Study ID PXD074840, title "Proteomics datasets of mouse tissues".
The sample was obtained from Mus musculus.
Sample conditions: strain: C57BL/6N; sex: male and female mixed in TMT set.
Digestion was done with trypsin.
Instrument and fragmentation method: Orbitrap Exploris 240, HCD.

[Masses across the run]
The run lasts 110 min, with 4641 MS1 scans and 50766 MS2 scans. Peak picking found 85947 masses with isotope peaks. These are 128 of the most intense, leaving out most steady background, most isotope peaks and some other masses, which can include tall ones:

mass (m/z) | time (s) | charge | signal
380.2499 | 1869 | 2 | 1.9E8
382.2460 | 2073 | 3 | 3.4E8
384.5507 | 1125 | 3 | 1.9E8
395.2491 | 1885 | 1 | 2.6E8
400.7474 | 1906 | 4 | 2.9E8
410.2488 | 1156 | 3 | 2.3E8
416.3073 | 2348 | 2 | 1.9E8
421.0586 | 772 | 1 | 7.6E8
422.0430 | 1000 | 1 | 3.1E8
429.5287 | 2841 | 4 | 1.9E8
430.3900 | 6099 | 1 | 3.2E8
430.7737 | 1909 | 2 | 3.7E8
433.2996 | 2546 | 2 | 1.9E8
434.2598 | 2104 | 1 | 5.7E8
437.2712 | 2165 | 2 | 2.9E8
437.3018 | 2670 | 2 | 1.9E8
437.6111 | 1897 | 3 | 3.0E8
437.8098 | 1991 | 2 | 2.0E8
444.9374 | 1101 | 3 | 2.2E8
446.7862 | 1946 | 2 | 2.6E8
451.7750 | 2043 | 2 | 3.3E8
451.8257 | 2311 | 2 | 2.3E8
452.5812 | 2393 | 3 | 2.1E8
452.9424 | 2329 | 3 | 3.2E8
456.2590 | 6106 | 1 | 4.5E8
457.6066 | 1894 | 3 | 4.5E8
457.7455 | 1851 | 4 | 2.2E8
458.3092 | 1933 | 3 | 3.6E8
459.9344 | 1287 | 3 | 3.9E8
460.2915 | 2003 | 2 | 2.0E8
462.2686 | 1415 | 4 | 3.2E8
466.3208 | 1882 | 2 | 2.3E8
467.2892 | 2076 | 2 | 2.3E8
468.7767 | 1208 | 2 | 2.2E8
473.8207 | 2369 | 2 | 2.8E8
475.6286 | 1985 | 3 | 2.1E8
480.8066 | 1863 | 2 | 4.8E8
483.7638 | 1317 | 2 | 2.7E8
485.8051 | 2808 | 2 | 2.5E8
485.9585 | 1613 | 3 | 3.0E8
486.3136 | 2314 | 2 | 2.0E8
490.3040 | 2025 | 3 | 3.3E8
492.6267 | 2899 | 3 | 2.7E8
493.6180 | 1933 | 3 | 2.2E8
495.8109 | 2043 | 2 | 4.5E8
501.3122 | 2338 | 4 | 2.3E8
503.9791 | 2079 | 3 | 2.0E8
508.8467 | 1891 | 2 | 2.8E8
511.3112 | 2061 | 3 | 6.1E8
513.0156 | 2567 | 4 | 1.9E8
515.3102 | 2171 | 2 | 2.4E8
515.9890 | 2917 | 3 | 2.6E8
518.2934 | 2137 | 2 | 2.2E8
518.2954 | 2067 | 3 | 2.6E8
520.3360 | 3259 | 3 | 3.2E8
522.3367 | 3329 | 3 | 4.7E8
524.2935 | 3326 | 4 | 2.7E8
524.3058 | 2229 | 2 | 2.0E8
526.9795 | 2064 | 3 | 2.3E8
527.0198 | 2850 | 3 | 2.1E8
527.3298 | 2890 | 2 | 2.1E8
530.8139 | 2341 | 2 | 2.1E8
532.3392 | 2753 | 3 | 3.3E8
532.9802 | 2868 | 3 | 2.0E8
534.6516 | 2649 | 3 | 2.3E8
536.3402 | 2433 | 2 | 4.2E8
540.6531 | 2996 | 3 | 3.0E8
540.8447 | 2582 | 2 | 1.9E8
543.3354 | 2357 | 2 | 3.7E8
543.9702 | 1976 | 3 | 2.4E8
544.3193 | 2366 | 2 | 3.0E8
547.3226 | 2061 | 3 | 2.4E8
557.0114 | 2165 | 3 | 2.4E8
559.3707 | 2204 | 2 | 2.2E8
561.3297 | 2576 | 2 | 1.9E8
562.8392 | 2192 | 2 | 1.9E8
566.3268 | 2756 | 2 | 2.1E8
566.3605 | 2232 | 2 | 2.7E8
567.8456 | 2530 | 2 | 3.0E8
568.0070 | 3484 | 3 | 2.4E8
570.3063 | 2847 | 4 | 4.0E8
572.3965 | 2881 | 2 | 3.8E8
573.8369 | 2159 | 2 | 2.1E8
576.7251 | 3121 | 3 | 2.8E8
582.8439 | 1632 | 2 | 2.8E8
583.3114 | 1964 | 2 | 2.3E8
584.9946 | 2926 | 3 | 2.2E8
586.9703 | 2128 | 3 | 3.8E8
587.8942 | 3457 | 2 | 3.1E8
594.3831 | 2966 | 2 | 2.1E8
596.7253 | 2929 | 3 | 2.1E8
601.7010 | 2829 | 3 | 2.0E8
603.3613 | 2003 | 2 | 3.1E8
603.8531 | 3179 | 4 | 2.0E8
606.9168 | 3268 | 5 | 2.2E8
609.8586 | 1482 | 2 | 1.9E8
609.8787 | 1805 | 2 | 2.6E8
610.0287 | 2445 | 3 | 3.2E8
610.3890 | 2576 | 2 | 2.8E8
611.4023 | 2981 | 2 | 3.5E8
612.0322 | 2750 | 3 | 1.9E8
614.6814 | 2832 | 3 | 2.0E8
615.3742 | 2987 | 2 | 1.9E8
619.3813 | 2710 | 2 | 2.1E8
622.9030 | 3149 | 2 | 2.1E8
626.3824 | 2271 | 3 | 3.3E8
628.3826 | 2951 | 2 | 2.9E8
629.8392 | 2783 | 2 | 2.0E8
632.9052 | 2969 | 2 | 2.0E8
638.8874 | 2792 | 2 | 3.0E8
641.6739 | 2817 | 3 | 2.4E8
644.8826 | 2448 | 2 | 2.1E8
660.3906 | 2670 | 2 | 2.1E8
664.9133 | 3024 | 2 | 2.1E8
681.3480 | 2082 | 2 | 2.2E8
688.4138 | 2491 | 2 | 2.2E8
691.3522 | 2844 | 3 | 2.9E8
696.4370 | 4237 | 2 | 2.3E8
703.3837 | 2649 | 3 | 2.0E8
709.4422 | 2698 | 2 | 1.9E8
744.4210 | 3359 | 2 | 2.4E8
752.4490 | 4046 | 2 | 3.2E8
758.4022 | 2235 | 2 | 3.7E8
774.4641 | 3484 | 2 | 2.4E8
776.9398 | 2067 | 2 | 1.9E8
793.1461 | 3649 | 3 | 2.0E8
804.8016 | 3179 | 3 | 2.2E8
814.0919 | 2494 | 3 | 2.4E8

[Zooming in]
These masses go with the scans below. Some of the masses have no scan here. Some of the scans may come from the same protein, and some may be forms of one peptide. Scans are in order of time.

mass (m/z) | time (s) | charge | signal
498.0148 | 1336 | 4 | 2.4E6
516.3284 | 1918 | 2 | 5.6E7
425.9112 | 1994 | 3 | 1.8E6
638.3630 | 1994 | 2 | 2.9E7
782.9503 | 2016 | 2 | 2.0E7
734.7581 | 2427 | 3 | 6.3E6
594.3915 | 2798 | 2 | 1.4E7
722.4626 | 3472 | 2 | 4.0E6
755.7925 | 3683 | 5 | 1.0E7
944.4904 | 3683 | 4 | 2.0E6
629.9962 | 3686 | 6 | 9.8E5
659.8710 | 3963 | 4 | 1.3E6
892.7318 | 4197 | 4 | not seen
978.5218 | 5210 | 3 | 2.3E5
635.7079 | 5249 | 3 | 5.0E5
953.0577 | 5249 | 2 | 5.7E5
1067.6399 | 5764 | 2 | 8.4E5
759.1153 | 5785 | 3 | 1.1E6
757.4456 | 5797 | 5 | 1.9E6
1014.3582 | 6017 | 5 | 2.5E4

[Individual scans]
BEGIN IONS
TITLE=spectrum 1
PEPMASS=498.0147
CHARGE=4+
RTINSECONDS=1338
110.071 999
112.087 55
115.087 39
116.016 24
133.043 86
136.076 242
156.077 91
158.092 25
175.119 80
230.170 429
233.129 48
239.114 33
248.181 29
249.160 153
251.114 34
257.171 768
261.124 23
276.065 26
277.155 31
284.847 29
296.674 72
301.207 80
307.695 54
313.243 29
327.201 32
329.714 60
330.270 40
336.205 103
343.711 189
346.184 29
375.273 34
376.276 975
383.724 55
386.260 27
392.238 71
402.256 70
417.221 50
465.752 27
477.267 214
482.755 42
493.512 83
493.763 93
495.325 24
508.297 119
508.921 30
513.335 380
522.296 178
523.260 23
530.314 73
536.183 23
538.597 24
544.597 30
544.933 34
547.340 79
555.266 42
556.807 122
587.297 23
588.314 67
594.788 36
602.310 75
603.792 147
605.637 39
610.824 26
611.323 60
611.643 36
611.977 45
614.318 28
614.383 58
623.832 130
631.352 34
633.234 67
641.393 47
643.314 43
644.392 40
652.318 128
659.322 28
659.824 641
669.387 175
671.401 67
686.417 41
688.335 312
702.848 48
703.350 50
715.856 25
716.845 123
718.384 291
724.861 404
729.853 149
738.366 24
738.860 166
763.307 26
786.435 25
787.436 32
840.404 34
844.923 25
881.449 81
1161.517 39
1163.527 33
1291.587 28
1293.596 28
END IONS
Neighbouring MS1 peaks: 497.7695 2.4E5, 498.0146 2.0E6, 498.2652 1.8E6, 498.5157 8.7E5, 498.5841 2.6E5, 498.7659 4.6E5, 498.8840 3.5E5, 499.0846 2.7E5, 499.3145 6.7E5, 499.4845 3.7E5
Call: (tmt)-ATQRPPYC(cam)DGTHK(tmt), 0.99
Interpreted peaks: 376.28: y1+ +K(tmt) | 513.34: y2+ +H | 257.17: y2++ | 614.38: y3+ +T | 307.70: y3++ | 671.40: y4+ +G | 336.21: y4++ | 786.44: y5+ +D | 555.27: y7++ +YC(cam) | 603.79: y8++ +P | 652.32: y9++ +P | 844.92: y12++ +TQR | 301.21: b1+ +(tmt)-A | 402.26: b2+ +T | 530.31: b3+ +Q | 686.42: b4+ +R | 343.71: b4++ | 392.24: b5++ +P | 522.30: b7++ +PY | 602.31: b8++ +C(cam) | 659.82: b9++ +D | 688.34: b10++ +G | 738.86: b11++ +T | 538.60: b12+++ +H | 495.33: y2-H2O+ | 327.20: y4-H2O++ | 594.79: y8-H2O++ | 643.31: y9-H2O++ | 669.39: b4-NH3+ | 383.72: b5-NH3++ | 729.85: b11-H2O++ | 493.51: prec-H2O++++ | 493.76: prec-NH3++++ | 233.13: int PY-CO | 239.11: int TH | 261.12: int PY | 276.07: int C(cam)D | 536.18: int PYC(cam)D | 633.23: int PPYC(cam)D | 110.07: H immonium | 112.09: R-NH3 immonium | 133.04: C(cam) immonium | 136.08: Y immonium | 230.17: whole tag

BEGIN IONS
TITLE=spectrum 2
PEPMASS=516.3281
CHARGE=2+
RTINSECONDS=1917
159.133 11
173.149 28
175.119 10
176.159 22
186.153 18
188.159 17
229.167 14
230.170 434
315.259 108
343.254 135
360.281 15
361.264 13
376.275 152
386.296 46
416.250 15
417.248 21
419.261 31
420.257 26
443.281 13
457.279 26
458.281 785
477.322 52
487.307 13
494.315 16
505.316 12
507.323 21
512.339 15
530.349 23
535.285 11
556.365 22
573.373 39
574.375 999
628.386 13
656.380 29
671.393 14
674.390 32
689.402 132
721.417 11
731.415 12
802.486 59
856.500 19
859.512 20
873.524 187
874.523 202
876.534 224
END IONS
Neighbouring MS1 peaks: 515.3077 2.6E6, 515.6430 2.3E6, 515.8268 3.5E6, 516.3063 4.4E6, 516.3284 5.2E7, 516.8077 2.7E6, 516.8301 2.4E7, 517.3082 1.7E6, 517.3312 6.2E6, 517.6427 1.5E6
Call: no confident match

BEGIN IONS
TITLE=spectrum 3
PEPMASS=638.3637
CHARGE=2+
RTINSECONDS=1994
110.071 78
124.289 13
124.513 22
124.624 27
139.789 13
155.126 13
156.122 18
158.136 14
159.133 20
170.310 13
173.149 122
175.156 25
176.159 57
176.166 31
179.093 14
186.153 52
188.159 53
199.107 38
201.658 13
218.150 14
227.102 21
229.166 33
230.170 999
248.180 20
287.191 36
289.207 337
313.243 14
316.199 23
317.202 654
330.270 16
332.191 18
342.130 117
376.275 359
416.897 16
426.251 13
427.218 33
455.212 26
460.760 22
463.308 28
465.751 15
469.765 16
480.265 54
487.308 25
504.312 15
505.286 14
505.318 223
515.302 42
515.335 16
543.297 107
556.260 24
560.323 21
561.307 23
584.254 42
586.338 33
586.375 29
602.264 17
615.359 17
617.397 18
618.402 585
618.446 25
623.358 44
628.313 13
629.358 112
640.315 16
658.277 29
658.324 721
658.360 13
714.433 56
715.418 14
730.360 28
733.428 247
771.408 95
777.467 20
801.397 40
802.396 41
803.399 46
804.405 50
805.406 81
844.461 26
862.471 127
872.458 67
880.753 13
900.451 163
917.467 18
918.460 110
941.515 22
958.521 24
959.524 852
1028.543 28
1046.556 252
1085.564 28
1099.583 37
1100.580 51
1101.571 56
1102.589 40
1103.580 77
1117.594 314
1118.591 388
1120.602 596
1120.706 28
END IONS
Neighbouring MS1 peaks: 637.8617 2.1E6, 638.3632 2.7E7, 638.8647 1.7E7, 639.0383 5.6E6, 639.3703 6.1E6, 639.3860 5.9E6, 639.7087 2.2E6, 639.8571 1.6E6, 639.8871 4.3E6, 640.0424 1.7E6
Call: (tmt)-SPEDLEK(tmt), 0.99
Interpreted peaks: 376.28: y1+ +K(tmt) | 505.32: y2+ +E | 618.40: y3+ +L | 733.43: y4+ +D | 862.47: y5+ +E | 959.52: y6+ +P | 480.27: y6++ | 317.20: b1+ +(tmt)-S | 543.30: b3+ +PE | 658.32: b4+ +D | 771.41: b5+ +L | 900.45: b6+ +E | 487.31: y2-H2O+ | 715.42: y4-H2O+ | 844.46: y5-H2O+ | 941.52: y6-H2O+ | 640.32: b4-H2O+ | 289.21: a1+ | 515.30: a3+ | 872.46: a6+ | 629.36: prec-H2O++ | 199.11: int PE-CO | 227.10: int PE | 342.13: int PED | 455.21: int PEDL | 584.25: int PEDLE | 230.17: whole tag
Probably co-isolated: (tmt)-ITAAQHSVTGSAVSK(tmt)/3 at m/z 639.04, with 463.31: y2+ | 515.34: b3+ | 586.38: b4+ | 714.43: b5+ | 777.47: y6+

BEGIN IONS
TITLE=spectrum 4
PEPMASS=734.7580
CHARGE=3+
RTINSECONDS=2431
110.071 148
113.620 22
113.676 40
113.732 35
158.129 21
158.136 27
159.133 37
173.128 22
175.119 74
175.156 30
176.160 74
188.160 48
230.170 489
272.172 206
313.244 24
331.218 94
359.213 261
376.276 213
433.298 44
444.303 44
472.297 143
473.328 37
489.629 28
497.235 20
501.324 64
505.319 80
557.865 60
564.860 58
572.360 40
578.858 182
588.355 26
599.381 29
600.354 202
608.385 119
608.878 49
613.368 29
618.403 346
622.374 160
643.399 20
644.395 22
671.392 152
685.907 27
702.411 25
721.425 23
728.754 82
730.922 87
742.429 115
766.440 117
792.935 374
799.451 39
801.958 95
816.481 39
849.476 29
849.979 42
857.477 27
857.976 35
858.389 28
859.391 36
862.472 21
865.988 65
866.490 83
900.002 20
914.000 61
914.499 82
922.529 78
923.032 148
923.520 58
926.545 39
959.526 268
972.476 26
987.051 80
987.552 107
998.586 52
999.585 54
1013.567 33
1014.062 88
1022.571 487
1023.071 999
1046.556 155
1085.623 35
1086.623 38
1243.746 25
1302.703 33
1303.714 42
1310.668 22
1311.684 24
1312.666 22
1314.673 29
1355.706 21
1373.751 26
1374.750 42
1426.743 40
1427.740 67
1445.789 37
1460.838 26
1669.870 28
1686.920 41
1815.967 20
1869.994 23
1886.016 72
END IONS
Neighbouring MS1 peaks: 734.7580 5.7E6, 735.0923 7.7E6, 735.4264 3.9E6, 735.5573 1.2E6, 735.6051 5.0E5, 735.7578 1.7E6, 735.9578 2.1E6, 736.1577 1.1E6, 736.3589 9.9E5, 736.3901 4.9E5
Relative to scan 3, the neutral mass is about 926.54 Da heavier. The peaks in common include scan 3's y1+, y2+, y3+, y5+ and y6+. Moved by the same mass: scan 3's b1+ to 1243.75 (b8+ here).
Call: (tmt)-ELQAAGK(tmt)SPEDLEK(tmt), 0.99
Interpreted peaks: 376.28: y1+ +K(tmt) | 505.32: y2+ +E | 618.40: y3+ +L | 862.47: y5+ +ED | 959.53: y6+ +P | 1046.56: y7+ +S | 702.41: y8++ +K(tmt) | 1460.84: y9+ +G | 730.92: y9++ | 766.44: y10++ +A | 801.96: y11++ +A | 865.99: y12++ +Q | 922.53: y13++ +L | 359.21: b1+ +(tmt)-E | 472.30: b2+ +L | 600.35: b3+ +Q | 671.39: b4+ +A | 742.43: b5+ +A | 799.45: b6+ +G | 578.86: b7++ +K(tmt) | 1243.75: b8+ +S | 622.37: b8++ | 792.94: b11++ +PED | 849.48: b12++ +L | 914.00: b13++ +E | 857.48: y12-NH3++ | 613.37: b8-H2O++ | 331.22: a1+ | 444.30: a2+ | 572.36: a3+ | 643.40: a4+ | 728.75: prec-H2O+++ | 230.17: whole tag | 849.98: b12++ isotope | 857.98: y12-NH3++ isotope | 866.49: y12++ isotope | 914.50: b13++ isotope | 923.03: y13++ isotope

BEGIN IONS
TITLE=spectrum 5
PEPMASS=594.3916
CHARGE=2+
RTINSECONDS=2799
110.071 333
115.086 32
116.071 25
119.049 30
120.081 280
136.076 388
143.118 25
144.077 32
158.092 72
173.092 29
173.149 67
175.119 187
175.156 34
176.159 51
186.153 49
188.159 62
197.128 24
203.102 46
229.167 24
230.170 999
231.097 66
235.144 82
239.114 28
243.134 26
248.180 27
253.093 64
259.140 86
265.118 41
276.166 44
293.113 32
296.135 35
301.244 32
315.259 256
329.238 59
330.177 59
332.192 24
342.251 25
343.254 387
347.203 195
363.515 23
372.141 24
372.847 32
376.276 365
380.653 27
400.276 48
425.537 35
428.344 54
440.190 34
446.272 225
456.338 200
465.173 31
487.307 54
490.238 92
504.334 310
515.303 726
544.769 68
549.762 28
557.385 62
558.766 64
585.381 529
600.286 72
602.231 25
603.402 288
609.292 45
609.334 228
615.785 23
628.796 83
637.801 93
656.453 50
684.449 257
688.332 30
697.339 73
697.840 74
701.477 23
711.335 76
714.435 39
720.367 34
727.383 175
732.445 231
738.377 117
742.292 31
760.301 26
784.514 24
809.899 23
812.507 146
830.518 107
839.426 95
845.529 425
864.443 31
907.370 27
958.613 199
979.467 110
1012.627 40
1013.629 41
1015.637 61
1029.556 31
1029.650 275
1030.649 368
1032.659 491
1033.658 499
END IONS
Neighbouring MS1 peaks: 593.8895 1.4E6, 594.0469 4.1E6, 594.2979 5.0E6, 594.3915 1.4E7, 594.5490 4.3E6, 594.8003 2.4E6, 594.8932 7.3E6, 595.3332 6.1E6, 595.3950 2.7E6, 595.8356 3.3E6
Call: (tmt)-LLEVAGK(tmt), 0.70
Interpreted peaks: 376.28: y1+ +K(tmt) | 504.33: y3+ +AG | 603.40: y4+ +V | 732.45: y5+ +E | 845.53: y6+ +L | 343.25: b1+ +(tmt)-L | 456.34: b2+ +L | 585.38: b3+ +E | 684.45: b4+ +V | 812.51: b6+ +AG | 487.31: y3-NH3+ | 714.44: y5-H2O+ | 315.26: a1+ | 428.34: a2+ | 557.39: a3+ | 656.45: a4+ | 784.51: a6+ | 230.17: whole tag
Probably co-isolated: (tmt)-VADPDHDHTGFLTEYVATR/4 at m/z 594.05, with 175.12: y1+ | 276.17: y2+ | 347.20: y3+ | 400.28: b2+ | 446.27: y4+ | 515.30: b3+ | 609.33: y5+ | 727.38: b5+ | 738.38: y6+ | 839.43: y7+ | 864.44: b6+ | 979.47: b7+

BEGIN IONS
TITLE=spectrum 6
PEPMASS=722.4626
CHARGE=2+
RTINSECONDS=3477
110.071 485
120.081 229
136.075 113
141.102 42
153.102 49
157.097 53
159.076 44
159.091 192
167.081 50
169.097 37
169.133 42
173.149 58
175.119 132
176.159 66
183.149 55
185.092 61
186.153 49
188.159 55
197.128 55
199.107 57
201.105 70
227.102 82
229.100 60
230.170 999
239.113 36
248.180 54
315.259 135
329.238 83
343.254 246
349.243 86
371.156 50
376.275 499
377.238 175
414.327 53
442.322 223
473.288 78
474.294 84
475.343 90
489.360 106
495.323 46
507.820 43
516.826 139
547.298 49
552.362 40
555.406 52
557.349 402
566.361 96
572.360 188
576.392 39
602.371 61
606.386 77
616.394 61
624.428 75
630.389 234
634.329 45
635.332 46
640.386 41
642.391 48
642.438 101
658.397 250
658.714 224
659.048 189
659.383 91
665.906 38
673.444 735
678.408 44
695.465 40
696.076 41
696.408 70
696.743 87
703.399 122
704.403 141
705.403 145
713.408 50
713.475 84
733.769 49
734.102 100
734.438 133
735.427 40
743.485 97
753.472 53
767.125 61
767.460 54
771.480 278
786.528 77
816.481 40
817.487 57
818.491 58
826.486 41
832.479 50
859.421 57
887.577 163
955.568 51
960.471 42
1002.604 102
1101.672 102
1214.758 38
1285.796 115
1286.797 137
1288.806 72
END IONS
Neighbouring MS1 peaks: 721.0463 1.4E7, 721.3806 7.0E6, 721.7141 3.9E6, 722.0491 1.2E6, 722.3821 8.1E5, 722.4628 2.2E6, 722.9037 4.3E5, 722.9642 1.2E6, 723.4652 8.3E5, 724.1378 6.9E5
Call: (tmt)-LVDTLPSIK(tmt), 0.99
Interpreted peaks: 376.28: y1+ +K(tmt) | 489.36: y2+ +I | 576.39: y3+ +S | 673.44: y4+ +P | 786.53: y5+ +L | 887.58: y6+ +T | 1002.60: y7+ +D | 1101.67: y8+ +V | 343.25: b1+ +(tmt)-L | 442.32: b2+ +V | 557.35: b3+ +D | 658.40: b4+ +T | 771.48: b5+ +L | 955.57: b7+ +PS | 640.39: b4-H2O+ | 753.47: b5-H2O+ | 315.26: a1+ | 414.33: a2+ | 743.49: a5+ | 230.17: whole tag

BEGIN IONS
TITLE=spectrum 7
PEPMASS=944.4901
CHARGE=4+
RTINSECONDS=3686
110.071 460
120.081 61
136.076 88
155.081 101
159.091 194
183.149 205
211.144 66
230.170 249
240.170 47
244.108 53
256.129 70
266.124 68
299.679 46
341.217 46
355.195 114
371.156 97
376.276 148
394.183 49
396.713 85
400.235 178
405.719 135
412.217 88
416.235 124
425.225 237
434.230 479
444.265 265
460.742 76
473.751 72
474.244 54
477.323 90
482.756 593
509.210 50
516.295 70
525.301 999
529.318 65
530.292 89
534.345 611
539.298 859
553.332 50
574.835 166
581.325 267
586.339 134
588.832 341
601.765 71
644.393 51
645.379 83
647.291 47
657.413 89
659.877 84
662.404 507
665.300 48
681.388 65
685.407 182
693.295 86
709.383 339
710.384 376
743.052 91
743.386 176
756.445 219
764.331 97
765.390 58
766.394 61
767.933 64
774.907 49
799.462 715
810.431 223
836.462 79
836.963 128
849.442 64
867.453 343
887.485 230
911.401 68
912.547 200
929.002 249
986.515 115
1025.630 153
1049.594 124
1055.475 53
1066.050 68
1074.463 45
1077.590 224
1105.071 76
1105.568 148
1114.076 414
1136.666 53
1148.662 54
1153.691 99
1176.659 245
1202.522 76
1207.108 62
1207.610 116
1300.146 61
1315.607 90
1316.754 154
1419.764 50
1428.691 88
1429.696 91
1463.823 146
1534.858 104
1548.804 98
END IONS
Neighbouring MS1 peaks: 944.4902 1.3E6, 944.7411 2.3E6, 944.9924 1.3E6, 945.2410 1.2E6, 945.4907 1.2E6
Call: (tmt)-VDHQTGPIVWGEPGTN(deam)GQHAFYQLIHQGTK(tmt), 0.98
Interpreted peaks: 376.28: y1+ +K(tmt) | 477.32: y2+ +T | 534.35: y3+ +G | 662.40: y4+ +Q | 799.46: y5+ +H | 400.24: y5++ | 912.55: y6+ +I | 1025.63: y7+ +L | 1153.69: y8+ +Q | 1316.75: y9+ +Y | 1463.82: y10+ +F | 1534.86: y11+ +A | 767.93: y11++ | 836.46: y12++ +H | 929.00: y14++ +GQ | 986.52: y15++ +N(deam) | 1114.08: y18++ +PGT | 743.05: y18+++ | 1207.11: y20++ +GE | 1300.15: y21++ +W | 444.27: b2+ +(tmt)-VD | 581.33: b3+ +H | 709.38: b4+ +Q | 355.20: b4++ | 810.43: b5+ +T | 405.72: b5++ | 867.45: b6+ +G | 434.23: b6++ | 482.76: b7++ +P | 1077.59: b8+ +I | 539.30: b8++ | 1176.66: b9+ +V | 588.83: b9++ | 1419.76: b11+ +WG | 710.38: b11++ | 1548.80: b12+ +E | 774.91: b12++ | 644.39: y4-H2O+ | 645.38: y4-NH3+ | 1136.67: y8-NH3+ | 1105.07: y18-H2O++ | 1105.57: y18-NH3++ | 396.71: b5-H2O++ | 849.44: b6-H2O+ | 425.23: b6-H2O++ | 473.75: b7-H2O++ | 474.24: b7-NH3++ | 530.29: b8-H2O++ | 766.39: b12-NH3++ | 553.33: a3+ | 681.39: a4+ | 1049.59: a8+ | 1148.66: a9+ | 155.08: int GP | 183.15: int PI-CO | 211.14: int PI | 244.11: int WG | 256.13: int TGP | 266.12: int HQ | 371.16: int PGTN(deam) | 394.18: int GQHA | 110.07: H immonium | 120.08: F immonium | 136.08: Y immonium | 159.09: W immonium | 230.17: whole tag | 743.39: y18+++ isotope | 836.96: y12++ isotope | 1207.61: y20++ isotope

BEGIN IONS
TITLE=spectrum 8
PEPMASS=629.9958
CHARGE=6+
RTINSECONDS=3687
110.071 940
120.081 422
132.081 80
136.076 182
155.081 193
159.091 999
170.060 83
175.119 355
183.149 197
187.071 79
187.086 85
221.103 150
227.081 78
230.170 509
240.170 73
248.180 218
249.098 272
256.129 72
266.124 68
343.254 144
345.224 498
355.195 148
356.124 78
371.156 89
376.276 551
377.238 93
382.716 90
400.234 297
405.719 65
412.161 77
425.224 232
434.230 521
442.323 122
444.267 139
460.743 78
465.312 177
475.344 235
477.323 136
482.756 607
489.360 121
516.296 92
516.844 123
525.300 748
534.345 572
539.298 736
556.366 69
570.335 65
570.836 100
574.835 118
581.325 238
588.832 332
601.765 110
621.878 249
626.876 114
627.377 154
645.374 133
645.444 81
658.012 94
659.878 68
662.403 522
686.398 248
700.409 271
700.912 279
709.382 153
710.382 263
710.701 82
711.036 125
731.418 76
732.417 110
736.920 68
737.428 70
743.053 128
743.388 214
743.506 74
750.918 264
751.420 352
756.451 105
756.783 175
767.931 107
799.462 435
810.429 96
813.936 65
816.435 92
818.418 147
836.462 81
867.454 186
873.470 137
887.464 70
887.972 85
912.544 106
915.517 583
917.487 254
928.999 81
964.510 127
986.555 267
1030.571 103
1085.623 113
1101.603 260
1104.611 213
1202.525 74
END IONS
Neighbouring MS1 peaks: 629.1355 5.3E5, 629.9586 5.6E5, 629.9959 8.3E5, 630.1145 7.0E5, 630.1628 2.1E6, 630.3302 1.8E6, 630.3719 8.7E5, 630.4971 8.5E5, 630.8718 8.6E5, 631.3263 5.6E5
The same neutral mass as scan 7, at another charge and at about the same time. Recurring here: scan 7's y4+, y5+, y5++, y6+, y11++, y12++, y14++ and y18+++.
Call: (tmt)-VDHQTGPIVWGEPGTN(deam)GQHAFYQLIHQGTK(tmt), 0.90
Interpreted peaks: 376.28: y1+ +K(tmt) | 477.32: y2+ +T | 534.35: y3+ +G | 662.40: y4+ +Q | 799.46: y5+ +H | 400.23: y5++ | 912.54: y6+ +I | 732.42: y10++ | 767.93: y11++ +A | 836.46: y12++ +H | 929.00: y14++ +GQ | 658.01: y15+++ +N(deam) | 710.70: y17+++ +GT | 743.05: y18+++ +P | 444.27: b2+ +(tmt)-VD | 581.33: b3+ +H | 709.38: b4+ +Q | 355.20: b4++ | 810.43: b5+ +T | 405.72: b5++ | 867.45: b6+ +G | 434.23: b6++ | 964.51: b7+ +P | 482.76: b7++ | 539.30: b8++ +I | 588.83: b9++ +V | 710.38: b11++ +WG | 645.37: y4-NH3+ | 425.22: b6-H2O++ | 155.08: int GP | 187.07: int GE | 256.13: int TGP | 266.12: int HQ | 371.16: int PGTN(deam) | 110.07: H immonium | 120.08: F immonium | 136.08: Y immonium | 159.09: W immonium | 230.17: whole tag | 711.04: y17+++ isotope | 743.39: y18+++ isotope

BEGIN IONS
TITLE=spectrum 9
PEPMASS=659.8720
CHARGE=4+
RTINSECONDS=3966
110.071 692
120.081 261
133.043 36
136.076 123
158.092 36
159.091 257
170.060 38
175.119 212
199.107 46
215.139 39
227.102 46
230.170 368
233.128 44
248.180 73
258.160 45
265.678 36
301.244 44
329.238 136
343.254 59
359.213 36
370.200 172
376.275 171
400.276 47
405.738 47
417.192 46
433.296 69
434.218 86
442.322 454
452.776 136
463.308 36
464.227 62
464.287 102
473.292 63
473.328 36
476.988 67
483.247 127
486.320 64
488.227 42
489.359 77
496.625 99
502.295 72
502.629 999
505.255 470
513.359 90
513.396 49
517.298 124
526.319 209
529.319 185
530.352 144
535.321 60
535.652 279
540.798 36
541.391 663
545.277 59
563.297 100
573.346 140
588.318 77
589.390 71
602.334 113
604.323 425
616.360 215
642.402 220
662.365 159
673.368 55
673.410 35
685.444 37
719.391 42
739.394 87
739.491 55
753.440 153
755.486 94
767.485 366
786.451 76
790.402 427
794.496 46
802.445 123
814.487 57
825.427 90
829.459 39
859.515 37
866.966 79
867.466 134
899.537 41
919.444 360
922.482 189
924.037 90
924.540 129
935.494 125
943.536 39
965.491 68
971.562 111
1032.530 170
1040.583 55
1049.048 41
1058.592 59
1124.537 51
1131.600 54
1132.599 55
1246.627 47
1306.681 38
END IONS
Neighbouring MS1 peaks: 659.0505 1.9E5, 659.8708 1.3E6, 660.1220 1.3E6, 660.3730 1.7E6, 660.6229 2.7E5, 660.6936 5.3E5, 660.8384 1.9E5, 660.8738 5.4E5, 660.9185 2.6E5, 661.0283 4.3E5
Call: (tmt)-VLVPEHEK(tmt)DVLEWVAC(cam)VR, 0.99
Interpreted peaks: 175.12: y1+ +R | 434.22: y3+ +C(cam)V | 505.26: y4+ +A | 604.32: y5+ +V | 790.40: y6+ +W | 919.44: y7+ +E | 1032.53: y8+ +L | 1131.60: y9+ +V | 1246.63: y10+ +D | 802.45: y11++ +K(tmt) | 866.97: y12++ +E | 935.49: y13++ +H | 329.24: b1+ +(tmt)-V | 442.32: b2+ +L | 541.39: b3+ +V | 767.49: b5+ +PE | 452.78: b6++ +H | 517.30: b7++ +E | 464.29: b8+++ +K(tmt) | 753.44: b9++ +D | 502.63: b9+++ | 535.65: b10+++ +V | 859.52: b11++ +L | 573.35: b11+++ | 924.04: b12++ +E | 616.36: b12+++ | 158.09: y1-NH3+ | 417.19: y3-NH3+ | 488.23: y4-NH3+ | 301.24: a1+ | 513.40: a3+ | 739.49: a5+ | 199.11: int PE-CO | 227.10: int PE | 473.29: int K(tmt)D | 602.33: int EK(tmt)D | 685.44: int K(tmt)DVL | 739.39: int HEK(tmt)D | 965.49: int PEHEK(tmt)D | 110.07: H immonium | 133.04: C(cam) immonium | 159.09: W immonium | 230.17: whole tag | 867.47: y12++ isotope | 924.54: b12++ isotope | 1132.60: y9+ isotope
Probably co-isolated: (tmt)-IGIELTDSPYVVASMR/3 at m/z 660.69, with 400.28: b2+ | 464.23: y4+ | 513.36: b3+ | 563.30: y5+ | 642.40: b4+ | 662.37: y6+ | 755.49: b5+ | 825.43: y7+ | 922.48: y8+ | 971.56: b7+ | 1058.59: b8+ | 1124.54: y10+

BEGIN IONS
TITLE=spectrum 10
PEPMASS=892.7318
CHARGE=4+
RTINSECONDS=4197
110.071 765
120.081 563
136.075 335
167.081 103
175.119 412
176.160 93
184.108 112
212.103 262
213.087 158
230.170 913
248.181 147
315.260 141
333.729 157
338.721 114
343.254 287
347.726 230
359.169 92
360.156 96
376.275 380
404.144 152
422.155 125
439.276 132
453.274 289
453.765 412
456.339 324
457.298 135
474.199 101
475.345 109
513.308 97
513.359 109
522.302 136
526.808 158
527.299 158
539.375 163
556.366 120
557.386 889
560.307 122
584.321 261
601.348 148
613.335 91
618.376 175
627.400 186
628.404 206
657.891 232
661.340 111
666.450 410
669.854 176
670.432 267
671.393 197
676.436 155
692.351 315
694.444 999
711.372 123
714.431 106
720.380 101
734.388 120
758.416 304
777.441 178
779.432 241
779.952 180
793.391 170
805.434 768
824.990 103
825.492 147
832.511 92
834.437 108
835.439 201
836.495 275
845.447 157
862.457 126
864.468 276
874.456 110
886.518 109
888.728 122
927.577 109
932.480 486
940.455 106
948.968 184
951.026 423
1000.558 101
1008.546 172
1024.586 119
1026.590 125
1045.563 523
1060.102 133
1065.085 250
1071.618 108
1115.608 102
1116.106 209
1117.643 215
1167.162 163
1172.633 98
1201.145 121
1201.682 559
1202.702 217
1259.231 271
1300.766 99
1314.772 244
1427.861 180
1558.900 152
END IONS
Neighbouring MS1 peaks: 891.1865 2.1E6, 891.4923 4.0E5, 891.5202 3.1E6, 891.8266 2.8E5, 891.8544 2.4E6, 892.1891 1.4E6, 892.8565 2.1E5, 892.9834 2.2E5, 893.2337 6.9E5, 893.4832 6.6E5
Call: unknown

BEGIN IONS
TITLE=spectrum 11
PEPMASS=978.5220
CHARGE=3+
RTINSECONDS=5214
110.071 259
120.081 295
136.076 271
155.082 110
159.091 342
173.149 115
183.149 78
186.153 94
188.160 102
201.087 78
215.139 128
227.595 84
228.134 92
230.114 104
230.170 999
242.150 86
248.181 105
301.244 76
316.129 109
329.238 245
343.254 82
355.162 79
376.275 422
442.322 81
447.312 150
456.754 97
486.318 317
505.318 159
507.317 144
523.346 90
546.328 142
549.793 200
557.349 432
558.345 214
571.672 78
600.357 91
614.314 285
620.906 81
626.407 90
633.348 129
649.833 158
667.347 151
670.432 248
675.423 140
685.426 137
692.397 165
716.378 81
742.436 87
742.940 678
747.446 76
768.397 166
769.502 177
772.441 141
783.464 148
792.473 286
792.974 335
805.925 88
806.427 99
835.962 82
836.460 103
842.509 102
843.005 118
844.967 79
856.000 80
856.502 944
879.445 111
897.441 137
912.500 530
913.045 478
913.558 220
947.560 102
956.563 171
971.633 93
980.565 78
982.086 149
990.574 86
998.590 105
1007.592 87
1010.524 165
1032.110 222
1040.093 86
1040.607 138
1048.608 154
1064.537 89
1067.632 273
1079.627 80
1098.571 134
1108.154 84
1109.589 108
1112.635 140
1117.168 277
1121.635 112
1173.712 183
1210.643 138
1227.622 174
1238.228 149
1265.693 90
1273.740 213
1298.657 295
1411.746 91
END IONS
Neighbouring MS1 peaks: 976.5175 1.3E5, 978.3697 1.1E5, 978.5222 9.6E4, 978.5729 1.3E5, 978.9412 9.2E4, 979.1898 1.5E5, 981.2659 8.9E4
Call: (tmt)-IQSPQEWEAIQALTVLETC(cam)MK(tmt), 0.99
Interpreted peaks: 376.28: y1+ +K(tmt) | 507.32: y2+ +M | 667.35: y3+ +C(cam) | 768.40: y4+ +T | 897.44: y5+ +E | 1010.52: y6+ +L | 1109.59: y7+ +V | 1210.64: y8+ +T | 343.25: b1+ +(tmt)-I | 558.35: b3+ +QS | 783.46: b5+ +PQ | 912.50: b6+ +E | 1098.57: b7+ +W | 1227.62: b8+ +E | 1298.66: b9+ +A | 1411.75: b10+ +I | 844.97: y13-H2O++ | 159.09: W immonium | 230.17: whole tag

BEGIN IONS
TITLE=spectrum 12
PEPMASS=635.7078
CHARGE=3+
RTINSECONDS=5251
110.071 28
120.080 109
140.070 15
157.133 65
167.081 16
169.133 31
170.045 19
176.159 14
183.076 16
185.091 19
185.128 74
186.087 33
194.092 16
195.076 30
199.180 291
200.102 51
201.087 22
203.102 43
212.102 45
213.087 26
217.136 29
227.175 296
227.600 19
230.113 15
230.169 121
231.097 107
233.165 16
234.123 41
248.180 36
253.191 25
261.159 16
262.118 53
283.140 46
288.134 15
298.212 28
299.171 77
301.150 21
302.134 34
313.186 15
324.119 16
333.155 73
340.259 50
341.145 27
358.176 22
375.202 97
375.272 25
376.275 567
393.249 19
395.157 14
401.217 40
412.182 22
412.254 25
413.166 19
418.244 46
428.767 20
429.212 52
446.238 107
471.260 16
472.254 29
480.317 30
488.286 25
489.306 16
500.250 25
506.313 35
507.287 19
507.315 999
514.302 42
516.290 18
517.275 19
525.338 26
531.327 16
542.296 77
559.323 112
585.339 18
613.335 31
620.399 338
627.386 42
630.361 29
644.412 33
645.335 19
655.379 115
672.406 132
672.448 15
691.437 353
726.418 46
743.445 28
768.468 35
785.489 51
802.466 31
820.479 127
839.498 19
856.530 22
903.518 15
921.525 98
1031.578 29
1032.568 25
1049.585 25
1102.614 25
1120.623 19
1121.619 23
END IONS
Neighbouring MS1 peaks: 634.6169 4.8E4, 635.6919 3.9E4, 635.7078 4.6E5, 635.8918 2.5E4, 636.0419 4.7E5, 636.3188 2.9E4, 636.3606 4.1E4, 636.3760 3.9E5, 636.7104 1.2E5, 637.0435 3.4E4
Call: ILLANFLAQTEALMK(tmt), 0.99
Interpreted peaks: 376.28: y1+ +K(tmt) | 507.32: y2+ +M | 620.40: y3+ +L | 691.44: y4+ +A | 820.48: y5+ +E | 921.53: y6+ +T | 1049.59: y7+ +Q | 1120.62: y8+ +A | 227.18: b2+ +IL | 340.26: b3+ +L | 525.34: b5+ +AN | 672.41: b6+ +F | 785.49: b7+ +L | 856.53: b8+ +A | 489.31: y2-H2O+ | 802.47: y5-H2O+ | 903.52: y6-H2O+ | 1031.58: y7-H2O+ | 516.29: y7-H2O++ | 1102.61: y8-H2O+ | 655.38: b6-NH3+ | 768.47: b7-NH3+ | 839.50: b8-NH3+ | 199.18: a2+ | 644.41: a6+ | 157.13: int LA-CO | 183.08: int EA-H2O | 185.13: int LA | 186.09: int AN | 200.10: int AQ | 201.09: int EA | 203.10: int TE-CO | 212.10: int QT-H2O | 213.09: int TE-H2O | 230.11: int QT | 231.10: int TE | 233.17: int FL-CO | 234.12: int NF-CO | 261.16: int FL | 262.12: int NF | 283.14: int AQT-H2O | 298.21: int LLA | 299.17: int LAN | 301.15: int AQT | 302.13: int TEA | 313.19: int LAQ | 333.16: int ANF | 375.20: int NFL | 412.25: int LLAN | 446.24: int LANF | 120.08: F immonium | 230.17: whole tag | 1121.62: y8+ isotope

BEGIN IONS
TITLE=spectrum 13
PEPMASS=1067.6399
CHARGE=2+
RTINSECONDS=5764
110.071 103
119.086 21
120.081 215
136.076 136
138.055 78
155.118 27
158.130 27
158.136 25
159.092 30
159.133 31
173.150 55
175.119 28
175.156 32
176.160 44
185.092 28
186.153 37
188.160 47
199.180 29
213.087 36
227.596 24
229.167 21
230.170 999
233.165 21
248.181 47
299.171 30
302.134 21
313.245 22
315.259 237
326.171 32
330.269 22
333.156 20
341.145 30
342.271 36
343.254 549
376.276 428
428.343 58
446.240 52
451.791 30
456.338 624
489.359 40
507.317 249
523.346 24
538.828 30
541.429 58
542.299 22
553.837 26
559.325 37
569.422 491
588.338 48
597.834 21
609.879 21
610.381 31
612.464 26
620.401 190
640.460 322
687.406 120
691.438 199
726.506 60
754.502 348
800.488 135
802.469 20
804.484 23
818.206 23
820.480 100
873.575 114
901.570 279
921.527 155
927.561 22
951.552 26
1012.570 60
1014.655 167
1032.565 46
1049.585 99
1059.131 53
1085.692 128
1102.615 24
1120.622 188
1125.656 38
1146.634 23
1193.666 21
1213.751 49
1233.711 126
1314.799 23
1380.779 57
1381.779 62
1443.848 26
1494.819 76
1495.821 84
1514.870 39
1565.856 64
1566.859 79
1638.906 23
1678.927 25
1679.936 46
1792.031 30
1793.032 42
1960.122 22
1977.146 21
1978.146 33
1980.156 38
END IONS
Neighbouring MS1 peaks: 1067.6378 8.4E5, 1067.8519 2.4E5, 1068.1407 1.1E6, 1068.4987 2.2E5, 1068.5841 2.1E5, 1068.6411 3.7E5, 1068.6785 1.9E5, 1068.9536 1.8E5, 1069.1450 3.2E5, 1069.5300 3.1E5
Against scan 12, this peptide measures about 229.16 Da heavier. Shared peaks include that scan's y1+, y2+, y3+, y4+, y5+, y6+, y7+ and y8+. Moved by the same mass: scan 12's b2+ to 456.34, b3+ to 569.42, b5+ to 754.50, b6+ to 901.57, b7+ to 1014.66.
Call: (tmt)-ILLANFLAQTEALMK(tmt), 0.99
Interpreted peaks: 376.28: y1+ +K(tmt) | 507.32: y2+ +M | 620.40: y3+ +L | 691.44: y4+ +A | 820.48: y5+ +E | 921.53: y6+ +T | 1049.59: y7+ +Q | 1120.62: y8+ +A | 1233.71: y9+ +L | 1380.78: y10+ +F | 1494.82: y11+ +N | 1565.86: y12+ +A | 1678.93: y13+ +L | 1792.03: y14+ +L | 343.25: b1+ +(tmt)-I | 456.34: b2+ +L | 569.42: b3+ +L | 640.46: b4+ +A | 754.50: b5+ +N | 901.57: b6+ +F | 1014.66: b7+ +L | 1085.69: b8+ +A | 1213.75: b9+ +Q | 1314.80: b10+ +T | 1443.85: b11+ +E | 1514.87: b12+ +A | 802.47: y5-H2O+ | 1032.57: y7-NH3+ | 1102.62: y8-H2O+ | 315.26: a1+ | 428.34: a2+ | 541.43: a3+ | 612.46: a4+ | 726.51: a5+ | 873.58: a6+ | 1059.13: prec-NH3++ | 299.17: int LAN | 302.13: int TEA | 333.16: int ANF | 446.24: int LANF | 120.08: F immonium | 230.17: whole tag | 1381.78: y10+ isotope | 1495.82: y11+ isotope | 1566.86: y12+ isotope | 1679.94: y13+ isotope | 1793.03: y14+ isotope
Probably co-isolated: (tmt)-NIMVIPDLYLNAGGVTVSYFEWLK(tmt)/3 at m/z 1067.59, with 489.36: y2+ | 588.34: b3+ | 687.41: b4+ | 800.49: b5+ | 804.48: y4+ | 951.55: y5+ | 1012.57: b7+ | 1125.66: b8+

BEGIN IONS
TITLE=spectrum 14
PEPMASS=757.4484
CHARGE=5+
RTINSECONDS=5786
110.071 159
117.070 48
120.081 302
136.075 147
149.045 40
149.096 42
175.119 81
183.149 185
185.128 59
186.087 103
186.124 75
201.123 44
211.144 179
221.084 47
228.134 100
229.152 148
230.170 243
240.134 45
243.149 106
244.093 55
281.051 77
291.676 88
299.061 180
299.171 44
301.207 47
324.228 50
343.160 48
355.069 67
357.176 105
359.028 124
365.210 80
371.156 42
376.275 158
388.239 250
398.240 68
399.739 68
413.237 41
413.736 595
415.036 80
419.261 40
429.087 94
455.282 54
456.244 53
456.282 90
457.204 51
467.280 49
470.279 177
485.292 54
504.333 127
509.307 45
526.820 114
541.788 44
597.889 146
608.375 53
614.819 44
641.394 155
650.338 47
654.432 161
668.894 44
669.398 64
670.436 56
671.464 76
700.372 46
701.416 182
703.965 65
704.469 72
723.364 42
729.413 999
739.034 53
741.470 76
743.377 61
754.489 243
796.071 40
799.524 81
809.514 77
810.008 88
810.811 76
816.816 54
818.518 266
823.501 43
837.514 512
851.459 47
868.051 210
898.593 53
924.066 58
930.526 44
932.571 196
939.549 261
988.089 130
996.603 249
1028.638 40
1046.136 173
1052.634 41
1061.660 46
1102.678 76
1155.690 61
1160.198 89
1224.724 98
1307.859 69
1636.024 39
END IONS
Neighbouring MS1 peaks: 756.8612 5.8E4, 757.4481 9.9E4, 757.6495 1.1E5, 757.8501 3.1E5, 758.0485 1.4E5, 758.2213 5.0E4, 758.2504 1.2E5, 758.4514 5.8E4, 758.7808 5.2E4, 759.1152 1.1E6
Call: (tmt)-ASPPFPLIANVQDLVQEVQTVLK(tmt)PVHQK(tmt), 0.99
Interpreted peaks: 376.28: y1+ +K(tmt) | 504.33: y2+ +Q | 641.39: y3+ +H | 837.51: y5+ +PV | 419.26: y5++ | 597.89: y6++ +K(tmt) | 1307.86: y7+ +L | 654.43: y7++ | 703.97: y8++ +V | 754.49: y9++ +T | 1636.02: y10+ +Q | 818.52: y10++ | 868.05: y11++ +V | 932.57: y12++ +E | 996.60: y13++ +Q | 1046.14: y14++ +V | 1102.68: y15++ +L | 1160.20: y16++ +D | 301.21: b1+ +(tmt)-A | 388.24: b2+ +S | 485.29: b3+ +P | 729.41: b5+ +PF | 939.55: b7+ +PL | 1052.63: b8+ +I | 809.51: y10-H2O++ | 810.01: y10-NH3++ | 924.07: y12-NH3++ | 988.09: y13-NH3++ | 467.28: b3-H2O+ | 701.42: a5+ | 183.15: int PL-CO | 185.13: int IA | 186.09: int AN | 201.12: int TV | 211.14: int PL | 228.13: int VQ | 244.09: int QD | 299.17: int IAN | 324.23: int PLI | 343.16: int VQD | 357.18: int QDL | 398.24: int IANV | 456.24: int VQDL | 457.20: int NVQD | 509.31: int PLIAN | 608.38: int PLIANV | 671.46: int TVLK(tmt) | 110.07: H immonium | 120.08: F immonium | 230.17: whole tag | 704.47: y8++ isotope

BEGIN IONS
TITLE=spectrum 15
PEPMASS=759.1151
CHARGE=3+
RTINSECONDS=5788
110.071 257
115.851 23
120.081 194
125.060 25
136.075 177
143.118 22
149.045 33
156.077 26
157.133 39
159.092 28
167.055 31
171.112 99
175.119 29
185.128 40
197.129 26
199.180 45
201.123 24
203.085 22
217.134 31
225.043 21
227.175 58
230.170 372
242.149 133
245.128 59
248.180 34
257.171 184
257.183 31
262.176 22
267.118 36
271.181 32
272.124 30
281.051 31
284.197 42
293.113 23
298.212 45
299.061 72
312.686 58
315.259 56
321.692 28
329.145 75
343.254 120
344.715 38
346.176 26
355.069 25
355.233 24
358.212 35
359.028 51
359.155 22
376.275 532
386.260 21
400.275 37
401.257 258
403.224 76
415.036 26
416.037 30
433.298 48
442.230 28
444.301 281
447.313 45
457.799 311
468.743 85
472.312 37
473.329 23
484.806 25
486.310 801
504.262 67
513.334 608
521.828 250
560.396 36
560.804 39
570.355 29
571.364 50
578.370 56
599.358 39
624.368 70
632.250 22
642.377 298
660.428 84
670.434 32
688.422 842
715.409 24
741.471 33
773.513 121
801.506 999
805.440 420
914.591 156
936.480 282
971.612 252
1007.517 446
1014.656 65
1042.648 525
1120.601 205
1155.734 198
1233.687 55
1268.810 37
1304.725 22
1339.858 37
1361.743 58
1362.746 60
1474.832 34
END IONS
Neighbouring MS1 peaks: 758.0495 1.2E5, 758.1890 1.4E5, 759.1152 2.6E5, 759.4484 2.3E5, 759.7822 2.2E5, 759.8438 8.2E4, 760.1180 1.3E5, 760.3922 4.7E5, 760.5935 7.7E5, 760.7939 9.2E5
Call: (tmt)-LTPFILGALIAMYEHK(tmt), 0.99
Interpreted peaks: 376.28: y1+ +K(tmt) | 513.33: y2+ +H | 257.17: y2++ | 642.38: y3+ +E | 321.69: y3++ | 805.44: y4+ +Y | 403.22: y4++ | 936.48: y5+ +M | 468.74: y5++ | 1007.52: y6+ +A | 504.26: y6++ | 1120.60: y7+ +I | 560.80: y7++ | 1233.69: y8+ +L | 1304.73: y9+ +A | 1361.74: y10+ +G | 1474.83: y11+ +L | 343.25: b1+ +(tmt)-L | 444.30: b2+ +T | 688.42: b4+ +PF | 801.51: b5+ +I | 914.59: b6+ +L | 971.61: b7+ +G | 1042.65: b8+ +A | 1155.73: b9+ +L | 1268.81: b10+ +I | 1339.86: b11+ +A | 624.37: y3-H2O+ | 312.69: y3-H2O++ | 315.26: a1+ | 660.43: a4+ | 773.51: a5+ | 1014.66: a8+ | 143.12: int LG-CO | 157.13: int AL-CO | 171.11: int LG | 185.13: int AL | 199.18: int IL-CO | 203.09: int AM | 217.13: int PF-CO | 227.18: int IL | 242.15: int LGA | 245.13: int PF | 284.20: int ILG | 293.11: int YE | 298.21: int ALI | 346.18: int TPF | 355.23: int ILGA | 358.21: int PFI | 599.36: int PFILGA | 110.07: H immonium | 120.08: F immonium | 136.08: Y immonium | 230.17: whole tag | 1362.75: y10+ isotope

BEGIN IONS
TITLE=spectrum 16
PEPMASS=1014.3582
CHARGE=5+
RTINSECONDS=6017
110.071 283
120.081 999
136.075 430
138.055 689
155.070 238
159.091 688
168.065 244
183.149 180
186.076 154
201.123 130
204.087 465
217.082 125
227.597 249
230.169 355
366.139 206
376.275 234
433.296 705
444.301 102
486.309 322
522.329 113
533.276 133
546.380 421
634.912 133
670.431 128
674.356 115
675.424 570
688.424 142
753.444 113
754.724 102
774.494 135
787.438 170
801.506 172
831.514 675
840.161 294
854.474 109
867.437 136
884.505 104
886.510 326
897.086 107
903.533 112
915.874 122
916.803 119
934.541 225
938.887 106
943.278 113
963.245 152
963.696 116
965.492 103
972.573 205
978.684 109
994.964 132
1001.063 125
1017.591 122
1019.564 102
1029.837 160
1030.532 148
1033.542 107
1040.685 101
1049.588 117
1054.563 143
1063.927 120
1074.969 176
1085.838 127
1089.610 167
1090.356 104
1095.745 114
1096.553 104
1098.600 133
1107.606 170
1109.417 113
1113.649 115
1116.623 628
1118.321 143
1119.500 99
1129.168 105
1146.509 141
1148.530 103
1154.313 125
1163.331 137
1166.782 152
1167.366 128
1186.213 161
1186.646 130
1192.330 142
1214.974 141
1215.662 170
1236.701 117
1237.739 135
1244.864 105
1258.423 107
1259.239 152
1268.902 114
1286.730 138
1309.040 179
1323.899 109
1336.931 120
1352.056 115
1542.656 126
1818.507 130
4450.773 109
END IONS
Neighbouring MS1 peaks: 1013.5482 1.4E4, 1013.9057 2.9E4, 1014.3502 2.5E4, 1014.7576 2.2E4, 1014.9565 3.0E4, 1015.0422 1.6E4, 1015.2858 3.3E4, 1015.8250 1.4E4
Compared with scan 15, the neutral mass is about 2792.43 Da heavier. Shared peaks include that scan's b2+, b4+, b5+ and y1+.
Call: (tmt)-LTPFILGALIAMYEHK(tmt)IFVQGIMWDINSFDQWGVELGK(tmt), 0.90
Interpreted peaks: 376.28: y1+ +K(tmt) | 433.30: y2+ +G | 546.38: y3+ +L | 675.42: y4+ +E | 774.49: y5+ +V | 831.51: y6+ +G | 1017.59: y7+ +W | 444.30: b2+ +(tmt)-LT | 688.42: b4+ +PF | 801.51: b5+ +I | 1129.17: b16++ | 1259.24: b18++ +IF | 934.54: b21+++ +VQG | 110.07: H immonium | 120.08: F immonium | 136.08: Y immonium | 159.09: W immonium | 230.17: whole tag

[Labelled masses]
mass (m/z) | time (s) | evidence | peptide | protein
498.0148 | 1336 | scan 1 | (tmt)-ATQRPPYC(cam)DGTHK(tmt) | Cisd3
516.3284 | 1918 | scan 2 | unlabelled | -
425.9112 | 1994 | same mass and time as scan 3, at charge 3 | (tmt)-SPEDLEK(tmt) | Gpi (or a close relative)
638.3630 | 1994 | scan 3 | (tmt)-SPEDLEK(tmt) | Gpi (or a close relative)
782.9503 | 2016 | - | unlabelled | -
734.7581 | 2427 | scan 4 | (tmt)-ELQAAGK(tmt)SPEDLEK(tmt) | Gpi
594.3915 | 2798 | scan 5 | (tmt)-LLEVAGK(tmt) (uncertain) | -
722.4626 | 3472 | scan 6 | (tmt)-LVDTLPSIK(tmt) | Ca5b
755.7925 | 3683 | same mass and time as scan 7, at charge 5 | (tmt)-VDHQTGPIVWGEPGTN(deam)GQHAFYQLIHQGTK(tmt) | Gpi
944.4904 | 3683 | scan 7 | (tmt)-VDHQTGPIVWGEPGTN(deam)GQHAFYQLIHQGTK(tmt) | Gpi
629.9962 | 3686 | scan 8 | (tmt)-VDHQTGPIVWGEPGTN(deam)GQHAFYQLIHQGTK(tmt) | Gpi
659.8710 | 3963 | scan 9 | (tmt)-VLVPEHEK(tmt)DVLEWVAC(cam)VR | Prep
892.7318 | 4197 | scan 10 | unlabelled | -
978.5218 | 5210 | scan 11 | (tmt)-IQSPQEWEAIQALTVLETC(cam)MK(tmt) | Gga1
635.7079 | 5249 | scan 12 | ILLANFLAQTEALMK(tmt) | Gpi
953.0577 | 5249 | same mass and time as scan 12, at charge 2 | ILLANFLAQTEALMK(tmt) | Gpi
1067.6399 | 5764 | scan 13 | (tmt)-ILLANFLAQTEALMK(tmt) | Gpi
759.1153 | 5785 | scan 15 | (tmt)-LTPFILGALIAMYEHK(tmt) | Gpi
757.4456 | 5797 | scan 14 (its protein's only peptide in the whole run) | (tmt)-ASPPFPLIANVQDLVQEVQTVLK(tmt)PVHQK(tmt) | Pals1 (rests on one peptide)
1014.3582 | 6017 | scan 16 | (tmt)-LTPFILGALIAMYEHK(tmt)IFVQGIMWDINSFDQWGVELGK(tmt) | Gpi

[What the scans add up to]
- Scans 3, 4, 7, 8, 12, 13, 15 and 16: 6 peptides of Glucose-6-phosphate isomerase (Gpi, P06745). These scans cover residues 371-400, 424-438, 448-461 and 482-519 of its 558 residues. 1 of the peptides could also come from a close relative.